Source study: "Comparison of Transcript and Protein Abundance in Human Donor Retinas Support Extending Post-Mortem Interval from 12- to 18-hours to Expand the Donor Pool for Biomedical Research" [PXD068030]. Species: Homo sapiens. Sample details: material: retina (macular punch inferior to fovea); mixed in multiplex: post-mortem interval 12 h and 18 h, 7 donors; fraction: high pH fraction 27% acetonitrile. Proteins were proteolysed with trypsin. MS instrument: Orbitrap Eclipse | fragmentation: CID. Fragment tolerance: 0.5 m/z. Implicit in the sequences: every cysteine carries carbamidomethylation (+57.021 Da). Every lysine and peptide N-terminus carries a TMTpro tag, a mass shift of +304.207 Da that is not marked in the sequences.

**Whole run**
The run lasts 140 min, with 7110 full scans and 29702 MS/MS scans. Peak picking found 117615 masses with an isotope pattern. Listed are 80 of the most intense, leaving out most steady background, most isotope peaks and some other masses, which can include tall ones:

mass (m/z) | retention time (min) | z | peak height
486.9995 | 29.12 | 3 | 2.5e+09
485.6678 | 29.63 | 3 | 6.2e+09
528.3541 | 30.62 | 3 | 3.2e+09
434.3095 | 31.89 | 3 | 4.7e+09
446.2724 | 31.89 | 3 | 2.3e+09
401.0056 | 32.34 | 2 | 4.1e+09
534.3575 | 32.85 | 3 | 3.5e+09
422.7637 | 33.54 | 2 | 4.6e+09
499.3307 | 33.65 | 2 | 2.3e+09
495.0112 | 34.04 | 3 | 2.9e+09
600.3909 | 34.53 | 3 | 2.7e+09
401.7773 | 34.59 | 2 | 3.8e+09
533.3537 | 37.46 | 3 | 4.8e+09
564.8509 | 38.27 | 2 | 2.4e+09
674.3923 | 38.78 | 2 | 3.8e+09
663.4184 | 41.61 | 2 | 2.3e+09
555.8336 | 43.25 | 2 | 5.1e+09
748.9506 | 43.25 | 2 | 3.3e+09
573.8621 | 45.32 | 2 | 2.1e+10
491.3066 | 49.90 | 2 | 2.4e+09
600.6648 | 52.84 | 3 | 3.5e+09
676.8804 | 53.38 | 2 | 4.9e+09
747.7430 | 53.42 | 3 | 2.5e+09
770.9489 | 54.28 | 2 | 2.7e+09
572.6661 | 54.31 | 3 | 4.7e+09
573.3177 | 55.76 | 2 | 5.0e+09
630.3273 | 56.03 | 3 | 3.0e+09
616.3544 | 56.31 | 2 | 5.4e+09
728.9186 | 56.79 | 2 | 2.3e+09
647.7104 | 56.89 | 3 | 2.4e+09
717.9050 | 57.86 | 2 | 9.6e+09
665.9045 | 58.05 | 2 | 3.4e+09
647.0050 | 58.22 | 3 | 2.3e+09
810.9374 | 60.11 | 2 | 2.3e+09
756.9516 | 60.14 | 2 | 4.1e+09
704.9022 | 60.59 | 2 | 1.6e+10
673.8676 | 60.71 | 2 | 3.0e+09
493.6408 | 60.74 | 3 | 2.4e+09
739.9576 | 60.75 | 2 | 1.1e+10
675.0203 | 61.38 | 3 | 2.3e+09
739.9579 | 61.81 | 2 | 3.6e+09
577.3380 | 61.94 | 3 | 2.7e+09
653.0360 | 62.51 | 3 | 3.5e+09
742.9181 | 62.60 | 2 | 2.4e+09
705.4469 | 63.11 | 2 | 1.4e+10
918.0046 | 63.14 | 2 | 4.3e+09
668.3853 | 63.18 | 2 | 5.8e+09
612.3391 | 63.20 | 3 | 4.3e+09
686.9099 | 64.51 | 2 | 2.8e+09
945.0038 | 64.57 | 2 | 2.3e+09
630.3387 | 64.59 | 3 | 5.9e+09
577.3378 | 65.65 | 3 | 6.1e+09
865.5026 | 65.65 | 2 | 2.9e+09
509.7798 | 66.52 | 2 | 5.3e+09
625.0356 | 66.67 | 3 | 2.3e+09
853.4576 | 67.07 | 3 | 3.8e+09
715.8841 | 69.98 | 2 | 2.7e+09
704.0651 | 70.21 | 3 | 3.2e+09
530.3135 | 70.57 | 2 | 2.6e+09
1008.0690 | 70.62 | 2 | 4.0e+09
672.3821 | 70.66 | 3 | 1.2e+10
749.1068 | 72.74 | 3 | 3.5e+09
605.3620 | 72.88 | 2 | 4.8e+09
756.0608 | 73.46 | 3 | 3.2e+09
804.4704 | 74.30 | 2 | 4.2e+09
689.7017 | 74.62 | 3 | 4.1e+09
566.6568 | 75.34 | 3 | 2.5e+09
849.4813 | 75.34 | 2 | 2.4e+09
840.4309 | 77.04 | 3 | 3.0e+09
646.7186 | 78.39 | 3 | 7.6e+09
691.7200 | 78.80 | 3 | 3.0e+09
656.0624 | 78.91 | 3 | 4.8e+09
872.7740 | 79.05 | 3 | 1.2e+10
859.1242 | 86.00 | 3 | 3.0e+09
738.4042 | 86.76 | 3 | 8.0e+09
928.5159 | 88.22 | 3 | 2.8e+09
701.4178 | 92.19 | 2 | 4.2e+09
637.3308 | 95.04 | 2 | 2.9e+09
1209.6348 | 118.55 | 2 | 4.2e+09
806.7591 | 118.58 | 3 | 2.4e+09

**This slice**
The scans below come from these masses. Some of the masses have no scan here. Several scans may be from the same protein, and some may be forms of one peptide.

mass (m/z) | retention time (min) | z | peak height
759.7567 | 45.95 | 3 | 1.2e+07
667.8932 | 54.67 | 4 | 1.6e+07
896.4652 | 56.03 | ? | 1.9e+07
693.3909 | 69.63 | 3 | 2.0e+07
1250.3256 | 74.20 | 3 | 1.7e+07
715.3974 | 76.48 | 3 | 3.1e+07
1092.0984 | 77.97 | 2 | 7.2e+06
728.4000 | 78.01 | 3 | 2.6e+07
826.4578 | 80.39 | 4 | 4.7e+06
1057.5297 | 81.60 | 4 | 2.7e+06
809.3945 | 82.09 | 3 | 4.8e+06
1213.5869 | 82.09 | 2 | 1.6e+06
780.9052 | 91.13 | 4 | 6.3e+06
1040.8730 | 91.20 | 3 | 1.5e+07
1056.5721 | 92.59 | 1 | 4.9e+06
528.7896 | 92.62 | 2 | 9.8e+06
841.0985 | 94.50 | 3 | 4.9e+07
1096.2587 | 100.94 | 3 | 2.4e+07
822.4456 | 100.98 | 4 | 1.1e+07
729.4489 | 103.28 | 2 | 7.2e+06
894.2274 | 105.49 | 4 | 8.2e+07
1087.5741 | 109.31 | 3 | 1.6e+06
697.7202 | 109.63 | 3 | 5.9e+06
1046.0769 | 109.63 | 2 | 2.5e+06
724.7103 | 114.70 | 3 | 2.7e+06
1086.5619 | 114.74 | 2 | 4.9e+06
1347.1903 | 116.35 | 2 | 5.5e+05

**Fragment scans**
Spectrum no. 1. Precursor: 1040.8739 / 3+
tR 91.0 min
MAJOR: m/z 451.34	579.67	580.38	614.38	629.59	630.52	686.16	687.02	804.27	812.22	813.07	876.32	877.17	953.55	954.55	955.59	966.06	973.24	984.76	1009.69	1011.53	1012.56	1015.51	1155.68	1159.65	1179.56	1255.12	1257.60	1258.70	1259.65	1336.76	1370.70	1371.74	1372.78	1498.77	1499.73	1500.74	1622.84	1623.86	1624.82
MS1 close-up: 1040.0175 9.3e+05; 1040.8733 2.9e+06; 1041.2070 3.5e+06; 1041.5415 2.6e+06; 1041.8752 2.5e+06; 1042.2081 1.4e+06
Fragment assignments: 451.34 (y1), 614.38 (y2), 953.55 (y5), 1622.84 (y11), 812.22 (y11²⁺), 876.32 (y12²⁺), 1011.53 (b6), 1257.60 (b8), 1370.70 (b9), 1498.77 (b10), 973.24 (y14-H2O²⁺), 1371.74 (b9 M+1)
ID: DLDFSEFVIQPQNESNPELYK
How sure: 90%
From: Ubiquitin carboxyl-terminal hydrolase 11 (USP11, P51784)

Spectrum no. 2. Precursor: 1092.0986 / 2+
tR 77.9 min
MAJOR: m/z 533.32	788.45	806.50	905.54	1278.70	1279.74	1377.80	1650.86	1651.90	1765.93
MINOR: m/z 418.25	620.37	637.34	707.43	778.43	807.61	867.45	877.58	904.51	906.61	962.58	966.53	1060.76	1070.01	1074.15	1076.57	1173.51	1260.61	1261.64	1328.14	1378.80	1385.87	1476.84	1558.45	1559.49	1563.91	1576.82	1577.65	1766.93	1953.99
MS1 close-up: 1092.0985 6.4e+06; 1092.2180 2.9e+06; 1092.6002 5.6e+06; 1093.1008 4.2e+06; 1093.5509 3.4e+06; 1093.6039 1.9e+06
Fragment assignments: 637.34 (y5), 867.45 (y7), 966.53 (y8), 1278.70 (y11), 1377.80 (y12), 1476.84 (y13), 1563.91 (y14), 1650.86 (y15), 1765.93 (y16), 418.25 (b1), 533.32 (b2), 707.43 (b4), 806.50 (b5), 905.54 (b6), 1260.61 (y11-H2O), 788.45 (b5-H2O), 778.43 (a5), 877.58 (a6), 807.61 (b5 M+1), 906.61 (b6 M+1), 1279.74 (y11 M+1), 1378.80 (y12 M+1), 1651.90 (y15 M+1), 1766.93 (y16 M+1)
ID: LDSSVVPNTVTEFTITR
How sure: 99%
From: Tenascin-R (TNR, Q92752)

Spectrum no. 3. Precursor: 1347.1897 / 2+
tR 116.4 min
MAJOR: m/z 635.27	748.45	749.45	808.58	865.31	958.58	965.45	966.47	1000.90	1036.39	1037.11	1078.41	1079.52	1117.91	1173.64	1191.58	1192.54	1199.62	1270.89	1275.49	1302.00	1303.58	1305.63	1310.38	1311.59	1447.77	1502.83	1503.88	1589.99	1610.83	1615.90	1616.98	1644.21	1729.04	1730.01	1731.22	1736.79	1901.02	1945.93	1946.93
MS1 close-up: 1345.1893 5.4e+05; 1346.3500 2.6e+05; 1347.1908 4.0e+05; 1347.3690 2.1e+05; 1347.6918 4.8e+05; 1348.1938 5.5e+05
Fragment assignments: 965.45 (y8), 1078.41 (y9), 1191.58 (y10), 1945.93 (y17), 635.27 (b3), 748.45 (b4), 958.58 (b6), 1173.64 (b8), 1502.83 (b11), 1615.90 (b12), 1729.04 (b13), 1901.02 (b15), 749.45 (b4 M+1), 966.47 (y8 M+1), 1079.52 (y9 M+1), 1192.54 (y10 M+1), 1503.88 (b11 M+1), 1616.98 (b12 M+1), 1730.01 (b13 M+1)
ID: CGILPISQESLLLGDVAYYDY
How sure: 90%
From: Gamma-adducin (ADD3, Q9UEY8)

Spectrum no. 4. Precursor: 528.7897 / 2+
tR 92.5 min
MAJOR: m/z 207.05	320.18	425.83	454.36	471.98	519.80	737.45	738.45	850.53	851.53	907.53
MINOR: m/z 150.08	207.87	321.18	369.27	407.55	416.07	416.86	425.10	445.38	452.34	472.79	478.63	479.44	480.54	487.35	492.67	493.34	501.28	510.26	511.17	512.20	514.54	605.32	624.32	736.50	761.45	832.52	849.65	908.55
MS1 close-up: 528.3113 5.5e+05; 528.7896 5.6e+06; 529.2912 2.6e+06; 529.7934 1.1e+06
Fragment assignments: 150.08 (y1), 207.05 (y2), 320.18 (y3), 605.32 (y6), 452.34 (b1), 624.32 (b3), 737.45 (b4), 850.53 (b5), 907.53 (b6), 832.52 (b5-H2O), 519.80 (parent-H2O²⁺), 738.45 (b4 M+1), 851.53 (b5 M+1), 908.55 (b6 M+1)
ID: FDGILGM
How sure: 99%
From: Cathepsin D (CTSD, P07339)

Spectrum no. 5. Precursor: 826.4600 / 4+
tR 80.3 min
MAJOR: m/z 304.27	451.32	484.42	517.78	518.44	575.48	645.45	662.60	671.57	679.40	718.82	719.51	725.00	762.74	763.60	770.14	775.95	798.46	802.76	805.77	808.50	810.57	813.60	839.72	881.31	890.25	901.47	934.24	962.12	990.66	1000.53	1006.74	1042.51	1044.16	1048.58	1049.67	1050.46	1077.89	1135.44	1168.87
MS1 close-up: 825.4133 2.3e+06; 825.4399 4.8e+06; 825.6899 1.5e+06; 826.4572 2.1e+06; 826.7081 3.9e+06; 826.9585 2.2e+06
Fragment assignments: 304.27 (y2²⁺), 517.78 (y7²⁺), 575.48 (y8²⁺), 813.60 (y12²⁺), 934.24 (y14²⁺), 990.66 (y15²⁺), 1168.87 (y18²⁺), 962.12 (y20³⁺), 484.42 (b3²⁺), 662.60 (b6²⁺), 775.95 (b8²⁺), 839.72 (b9²⁺), 890.25 (b10²⁺), 1077.89 (b13²⁺), 1135.44 (b14²⁺)
ID: DKDQEVLLQTFLDDASPGDKR
How sure: 98%
From: Apolipoprotein B-100 (APOB, P04114)

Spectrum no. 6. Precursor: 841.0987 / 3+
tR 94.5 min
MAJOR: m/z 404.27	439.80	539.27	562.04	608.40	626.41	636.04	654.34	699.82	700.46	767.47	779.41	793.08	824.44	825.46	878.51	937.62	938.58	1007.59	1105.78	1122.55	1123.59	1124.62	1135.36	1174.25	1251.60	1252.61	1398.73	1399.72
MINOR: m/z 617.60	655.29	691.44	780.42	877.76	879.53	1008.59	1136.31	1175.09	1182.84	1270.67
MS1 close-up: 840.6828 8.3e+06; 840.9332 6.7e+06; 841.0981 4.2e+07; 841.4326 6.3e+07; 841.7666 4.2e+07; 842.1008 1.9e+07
Fragment assignments: 539.27 (y4), 654.34 (y5), 767.47 (y6), 824.44 (y7), 937.62 (y8), 1123.59 (y9), 1270.67 (y10), 636.04 (y10²⁺), 700.46 (y11²⁺), 404.27 (b1), 608.40 (b3), 779.41 (b5), 878.51 (b6), 439.80 (b6²⁺), 1007.59 (b7), 1122.55 (b8), 1251.60 (b9), 626.41 (b9²⁺), 1398.73 (b10), 699.82 (b10²⁺), 793.08 (b11²⁺), 877.76 (b13²⁺), 1105.78 (b17²⁺), 1174.25 (b18²⁺), 562.04 (b8²⁺ or y9²⁺), 655.29 (y5 M+1), 780.42 (b5 M+1), 825.46 (y7 M+1), 879.53 (b6 M+1), 938.58 (y8 M+1), 1008.59 (b7 M+1), 1124.62 (y9 M+1), 1252.61 (b9 M+1)
ID: VGFGNVEDEFWLGLDNIHR
How sure: 99%
From: Tenascin-R (TNR, Q92752)

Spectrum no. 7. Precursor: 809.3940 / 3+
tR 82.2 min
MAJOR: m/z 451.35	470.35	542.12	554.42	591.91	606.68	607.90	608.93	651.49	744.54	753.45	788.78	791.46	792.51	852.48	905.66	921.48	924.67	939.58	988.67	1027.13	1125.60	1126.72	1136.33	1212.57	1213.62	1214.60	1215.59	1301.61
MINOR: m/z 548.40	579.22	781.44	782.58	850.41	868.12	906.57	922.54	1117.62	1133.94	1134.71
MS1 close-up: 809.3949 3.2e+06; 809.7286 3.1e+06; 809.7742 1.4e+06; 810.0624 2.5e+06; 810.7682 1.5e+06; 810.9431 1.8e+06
Fragment assignments: 850.41 (y6), 921.48 (y7), 1117.62 (y9), 1214.60 (y10), 607.90 (y10²⁺), 1301.61 (y11), 651.49 (y11²⁺), 753.45 (b4), 852.48 (b5), 939.58 (b6), 1125.60 (b7), 1212.57 (b8), 744.54 (y12²⁺ or b11-H2O²⁺), 922.54 (y7 M+1), 1213.62 (b8 M+1), 1215.59 (y10 M+1)
ID: DSVM[Oxidation]VSWSPPVASFDYYR
How sure: 99%
From: Tenascin-R (TNR, Q92752)

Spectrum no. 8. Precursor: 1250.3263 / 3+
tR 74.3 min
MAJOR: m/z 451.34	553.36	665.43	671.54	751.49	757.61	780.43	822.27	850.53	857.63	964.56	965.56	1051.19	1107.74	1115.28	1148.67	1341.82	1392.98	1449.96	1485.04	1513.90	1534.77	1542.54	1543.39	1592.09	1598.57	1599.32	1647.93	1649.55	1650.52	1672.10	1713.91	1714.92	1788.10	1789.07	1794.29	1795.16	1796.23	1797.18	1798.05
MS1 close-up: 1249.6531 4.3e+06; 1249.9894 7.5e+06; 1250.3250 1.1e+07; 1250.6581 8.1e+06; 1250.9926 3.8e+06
Fragment assignments: 451.34 (y1), 665.43 (y3), 780.43 (y4), 1341.82 (y6), 671.54 (y6²⁺), 1513.90 (y8), 757.61 (y8²⁺), 822.27 (y9²⁺), 1713.91 (y10), 857.63 (y10²⁺), 1051.19 (y13²⁺), 1107.74 (y14²⁺), 1392.98 (y20²⁺), 1449.96 (y21²⁺), 1598.57 (y24²⁺), 1672.10 (y25²⁺), 1115.28 (y25³⁺), 553.36 (b2), 751.49 (b4), 850.53 (b5), 964.56 (b6), 1148.67 (b8), 1534.77 (b12), 1647.93 (b13), 1485.04 (b22²⁺), 1542.54 (b23²⁺), 1592.09 (b24²⁺), 1649.55 (b25²⁺), 965.56 (b6 M+1), 1714.92 (y10 M+1)
ID: TFPTVNPSTGEVICQVAEGDKEDVDK isolated at M+1
How sure: 99%
From: Aldehyde dehydrogenase, mitochondrial (ALDH2, P05091)

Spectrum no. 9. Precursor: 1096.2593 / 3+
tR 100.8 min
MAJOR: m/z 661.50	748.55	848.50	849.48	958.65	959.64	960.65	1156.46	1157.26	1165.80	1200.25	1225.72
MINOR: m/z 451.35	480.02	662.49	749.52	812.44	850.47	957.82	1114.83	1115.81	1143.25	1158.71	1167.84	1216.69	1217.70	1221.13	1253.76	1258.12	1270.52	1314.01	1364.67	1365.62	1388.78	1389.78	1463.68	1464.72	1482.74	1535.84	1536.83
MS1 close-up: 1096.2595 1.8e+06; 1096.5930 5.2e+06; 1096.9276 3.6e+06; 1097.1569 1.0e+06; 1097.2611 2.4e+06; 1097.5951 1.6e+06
Fragment assignments: 451.35 (y1), 661.50 (y3), 748.55 (y4), 958.65 (y6), 480.02 (y6²⁺), 1158.71 (y8), 848.50 (b5), 1216.69 (b9), 1535.84 (b12), 1115.81 (b18²⁺), 1156.46 (b19-H2O²⁺), 662.49 (y3 M+1), 749.52 (y4 M+1), 849.48 (b5 M+1), 959.64 (y6 M+1), 1217.70 (b9 M+1), 1536.83 (b12 M+1)
ID: SDVEIPATVTAFSFEDDTVPLSPLK
How sure: 90%
From: Gamma-adducin (ADD3, Q9UEY8)

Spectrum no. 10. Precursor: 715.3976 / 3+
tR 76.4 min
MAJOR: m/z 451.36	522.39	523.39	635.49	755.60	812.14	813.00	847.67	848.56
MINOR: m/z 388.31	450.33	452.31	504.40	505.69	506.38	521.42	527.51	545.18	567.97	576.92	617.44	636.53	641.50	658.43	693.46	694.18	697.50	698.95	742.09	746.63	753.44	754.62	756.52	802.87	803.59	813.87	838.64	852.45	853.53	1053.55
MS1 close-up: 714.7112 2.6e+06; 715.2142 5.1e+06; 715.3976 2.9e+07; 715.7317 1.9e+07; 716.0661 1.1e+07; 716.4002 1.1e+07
Fragment assignments: 451.36 (y1), 522.39 (y2), 635.49 (y3), 753.44 (b4), 852.45 (b5), 1053.55 (b8), 576.92 (b9²⁺), 641.50 (b10²⁺), 698.95 (b11²⁺), 755.60 (b12²⁺), 812.14 (b13²⁺), 847.67 (b14²⁺), 504.40 (y2-H2O), 567.97 (b9-H2O²⁺), 746.63 (b12-H2O²⁺), 802.87 (b13-H2O²⁺), 452.31 (y1 M+1), 523.39 (y2 M+1), 636.53 (y3 M+1), 853.53 (b5 M+1)
ID: TMSEVGGSVEDLIAK
How sure: 90%
From: Cathepsin D (CTSD, P07339)

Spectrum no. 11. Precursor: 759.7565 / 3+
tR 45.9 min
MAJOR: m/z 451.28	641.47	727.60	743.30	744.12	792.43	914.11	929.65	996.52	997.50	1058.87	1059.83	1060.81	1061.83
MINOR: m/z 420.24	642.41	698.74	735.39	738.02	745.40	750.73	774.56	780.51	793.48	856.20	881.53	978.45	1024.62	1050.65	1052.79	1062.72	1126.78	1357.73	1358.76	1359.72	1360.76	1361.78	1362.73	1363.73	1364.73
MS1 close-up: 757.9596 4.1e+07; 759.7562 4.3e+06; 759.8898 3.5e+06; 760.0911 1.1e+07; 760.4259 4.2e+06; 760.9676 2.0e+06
Fragment assignments: 451.28 (y1), 792.43 (y4), 641.47 (y6²⁺), 856.20 (y11²⁺), 929.65 (y12²⁺), 420.24 (b1), 780.51 (b5), 881.53 (b6), 996.52 (b7), 743.30 (b9²⁺), 914.11 (b12²⁺), 978.45 (b7-H2O), 793.48 (y4 M+1), 997.50 (b7 M+1)
ID: DFGGVTN[Deamidated]GKPEDK
How sure: 99%
From: Complex I assembly factor ACAD9, mitochondrial (ACAD9, Q9H845)

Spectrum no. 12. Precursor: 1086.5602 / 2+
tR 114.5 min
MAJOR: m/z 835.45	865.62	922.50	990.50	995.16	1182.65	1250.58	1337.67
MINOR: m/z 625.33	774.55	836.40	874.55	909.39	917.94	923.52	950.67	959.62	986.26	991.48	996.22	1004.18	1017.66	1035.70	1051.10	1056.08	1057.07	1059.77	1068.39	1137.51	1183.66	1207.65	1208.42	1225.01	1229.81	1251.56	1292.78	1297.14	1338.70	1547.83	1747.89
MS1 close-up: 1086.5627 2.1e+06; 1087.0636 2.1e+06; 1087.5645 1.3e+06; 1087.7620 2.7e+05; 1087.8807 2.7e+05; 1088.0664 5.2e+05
Fragment assignments: 625.33 (y6), 835.45 (y8), 922.50 (y9), 1035.70 (y10), 1182.65 (y11), 990.50 (b6), 1137.51 (b7), 1250.58 (b8), 1337.67 (b9), 1547.83 (b11), 1747.89 (b13), 1017.66 (y10-H2O), 836.40 (y8 M+1), 923.52 (y9 M+1), 991.48 (b6 M+1), 1183.66 (y11 M+1), 1251.56 (b8 M+1), 1338.70 (b9 M+1)
ID: NDNDNIFLSPLSISTAF
How sure: 90%
From: Antithrombin-III (SERPINC1, P01008)

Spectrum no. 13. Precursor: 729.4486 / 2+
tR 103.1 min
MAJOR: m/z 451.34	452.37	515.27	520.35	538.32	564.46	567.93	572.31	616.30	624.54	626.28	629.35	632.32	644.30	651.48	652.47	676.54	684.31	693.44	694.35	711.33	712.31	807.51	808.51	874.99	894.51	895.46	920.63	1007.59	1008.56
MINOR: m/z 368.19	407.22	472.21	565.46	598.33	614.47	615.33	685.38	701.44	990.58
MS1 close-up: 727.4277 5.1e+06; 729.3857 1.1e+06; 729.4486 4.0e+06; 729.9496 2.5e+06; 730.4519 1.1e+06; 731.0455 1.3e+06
Fragment assignments: 451.34 (y1), 564.46 (y2), 651.48 (y3), 807.51 (b4), 894.51 (b5), 1007.59 (b6), 990.58 (b6-NH3), 652.47 (y3 M+1), 808.51 (b4 M+1), 895.46 (b5 M+1), 1008.56 (b6 M+1)
ID: M[Oxidation]LLESLK
How sure: 98%
From: F-box only protein 30 (FBXO30, Q8TB52)

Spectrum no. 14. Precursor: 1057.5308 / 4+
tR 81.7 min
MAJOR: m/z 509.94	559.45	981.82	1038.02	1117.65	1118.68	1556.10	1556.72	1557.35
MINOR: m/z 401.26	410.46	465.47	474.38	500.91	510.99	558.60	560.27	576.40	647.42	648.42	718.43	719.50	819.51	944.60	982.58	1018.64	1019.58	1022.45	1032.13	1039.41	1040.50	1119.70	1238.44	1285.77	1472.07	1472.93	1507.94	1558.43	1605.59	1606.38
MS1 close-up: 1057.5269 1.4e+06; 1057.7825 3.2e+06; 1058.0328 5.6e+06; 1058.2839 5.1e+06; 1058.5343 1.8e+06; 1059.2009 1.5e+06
Fragment assignments: 1556.10 (y26²⁺), 576.40 (b3), 647.42 (b4), 718.43 (b5), 819.51 (b6), 1018.64 (b8), 509.94 (b8²⁺), 1117.65 (b9), 559.45 (b9²⁺), 1285.77 (b11), 981.82 (y24³⁺ or b17-NH3²⁺), 648.42 (b4 M+1), 719.50 (b5 M+1), 1019.58 (b8 M+1), 1118.68 (b9 M+1)
ID: LSAAATQAVPAPNQQPEVFCNQIFINNEWHDAVSR
How sure: 60%
From: Aldehyde dehydrogenase, mitochondrial (ALDH2, P05091), if the peptide is right

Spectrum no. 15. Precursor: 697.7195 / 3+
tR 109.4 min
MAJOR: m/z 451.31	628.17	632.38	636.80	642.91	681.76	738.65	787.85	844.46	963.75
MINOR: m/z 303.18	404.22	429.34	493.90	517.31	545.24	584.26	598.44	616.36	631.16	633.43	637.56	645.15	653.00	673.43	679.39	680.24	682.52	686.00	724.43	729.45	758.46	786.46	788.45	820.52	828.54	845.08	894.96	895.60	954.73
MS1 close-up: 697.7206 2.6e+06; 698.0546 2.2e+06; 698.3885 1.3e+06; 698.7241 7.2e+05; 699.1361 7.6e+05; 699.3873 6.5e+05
Fragment assignments: 303.18 (y2), 404.22 (y3), 517.31 (y4), 616.36 (y5), 729.45 (y6), 828.54 (y7), 758.46 (b5), 632.38 (b9²⁺), 681.76 (b10²⁺), 738.65 (b11²⁺), 787.85 (b12²⁺), 844.46 (b13²⁺), 894.96 (b14²⁺), 963.75 (b15²⁺), 598.44 (y5-H2O)
ID: APVGEVENYVIVLTHF
How sure: 90%
From: Tenascin-R (TNR, Q92752)

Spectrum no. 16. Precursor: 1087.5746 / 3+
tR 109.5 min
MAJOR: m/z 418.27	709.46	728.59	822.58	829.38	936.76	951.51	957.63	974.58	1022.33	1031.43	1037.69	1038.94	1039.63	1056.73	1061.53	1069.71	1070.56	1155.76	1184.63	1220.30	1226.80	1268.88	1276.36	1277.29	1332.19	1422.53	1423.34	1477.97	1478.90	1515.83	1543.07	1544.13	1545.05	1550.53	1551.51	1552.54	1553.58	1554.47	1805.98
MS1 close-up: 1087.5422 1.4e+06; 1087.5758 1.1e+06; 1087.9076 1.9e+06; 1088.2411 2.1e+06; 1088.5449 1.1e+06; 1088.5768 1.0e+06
Fragment assignments: 1069.71 (y9), 1184.63 (y10), 728.59 (y12²⁺), 1155.76 (y20²⁺), 1220.30 (y21²⁺), 709.46 (b3), 822.58 (b4), 951.51 (b5), 1805.98 (b13), 1038.94 (b15²⁺), 1226.80 (b18²⁺), 1276.36 (b19²⁺), 1544.13 (b24²⁺), 418.27 (y4 or b1), 1422.53 (b21²⁺ or y24²⁺), 1070.56 (y9 M+1)
ID: LYQLEEPLSSILDRDDIFVYEVSGR
How sure: 90%
From: Ubiquitin carboxyl-terminal hydrolase 11 (USP11, P51784)

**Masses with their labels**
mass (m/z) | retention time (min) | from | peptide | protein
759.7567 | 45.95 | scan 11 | DFGGVTN[Deamidated]GKPEDK | ACAD9
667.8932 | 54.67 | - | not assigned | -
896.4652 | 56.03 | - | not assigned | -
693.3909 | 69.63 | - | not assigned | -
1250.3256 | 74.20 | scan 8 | TFPTVNPSTGEVICQVAEGDKEDVDK isolated at M+1 | ALDH2
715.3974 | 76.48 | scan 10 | TMSEVGGSVEDLIAK | CTSD
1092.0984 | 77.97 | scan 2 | LDSSVVPNTVTEFTITR | TNR
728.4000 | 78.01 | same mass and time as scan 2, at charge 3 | LDSSVVPNTVTEFTITR | TNR
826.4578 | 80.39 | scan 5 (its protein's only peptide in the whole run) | DKDQEVLLQTFLDDASPGDKR | APOB (rests on one peptide)
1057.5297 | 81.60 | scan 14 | LSAAATQAVPAPNQQPEVFCNQIFINNEWHDAVSR (uncertain) | ALDH2, if the peptide is right
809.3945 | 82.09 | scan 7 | DSVM[Oxidation]VSWSPPVASFDYYR | TNR
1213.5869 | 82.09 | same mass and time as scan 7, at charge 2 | DSVM[Oxidation]VSWSPPVASFDYYR | TNR
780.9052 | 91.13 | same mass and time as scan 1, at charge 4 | DLDFSEFVIQPQNESNPELYK | USP11
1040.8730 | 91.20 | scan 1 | DLDFSEFVIQPQNESNPELYK | USP11
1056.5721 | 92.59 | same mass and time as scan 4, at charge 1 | FDGILGM | CTSD
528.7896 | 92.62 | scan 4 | FDGILGM | CTSD
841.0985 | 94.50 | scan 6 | VGFGNVEDEFWLGLDNIHR | TNR
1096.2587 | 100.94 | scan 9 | SDVEIPATVTAFSFEDDTVPLSPLK | ADD3
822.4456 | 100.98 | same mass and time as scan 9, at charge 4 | SDVEIPATVTAFSFEDDTVPLSPLK | ADD3
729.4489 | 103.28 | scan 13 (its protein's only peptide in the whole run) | M[Oxidation]LLESLK | FBXO30 (rests on one peptide)
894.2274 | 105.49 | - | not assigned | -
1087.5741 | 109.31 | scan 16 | LYQLEEPLSSILDRDDIFVYEVSGR | USP11
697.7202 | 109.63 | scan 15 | APVGEVENYVIVLTHF | TNR
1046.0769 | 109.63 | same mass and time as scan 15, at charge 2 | APVGEVENYVIVLTHF | TNR
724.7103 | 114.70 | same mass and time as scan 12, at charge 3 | NDNDNIFLSPLSISTAF | SERPINC1
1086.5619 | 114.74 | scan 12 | NDNDNIFLSPLSISTAF | SERPINC1
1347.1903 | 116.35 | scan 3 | CGILPISQESLLLGDVAYYDY | ADD3

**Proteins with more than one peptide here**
- Scans 1 and 16: 2 peptides of Ubiquitin carboxyl-terminal hydrolase 11 (USP11, P51784). These scans cover residues 553-577 and 851-871 of its 963 residues.
- Scans 2, 6, 7 and 15: 4 peptides of Tenascin-R (TNR, Q92752). These scans cover residues 878-895, 906-922, 975-990 and 1199-1217 of its 1358 residues.
- Scans 3 and 9: 2 peptides of Gamma-adducin (ADD3, Q9UEY8). These scans cover residues 245-265 and 402-426 of its 706 residues.
- Scans 4 and 10: 2 peptides of Cathepsin D (CTSD, P07339). These scans cover residues 35-49 and 195-201 of its 412 residues.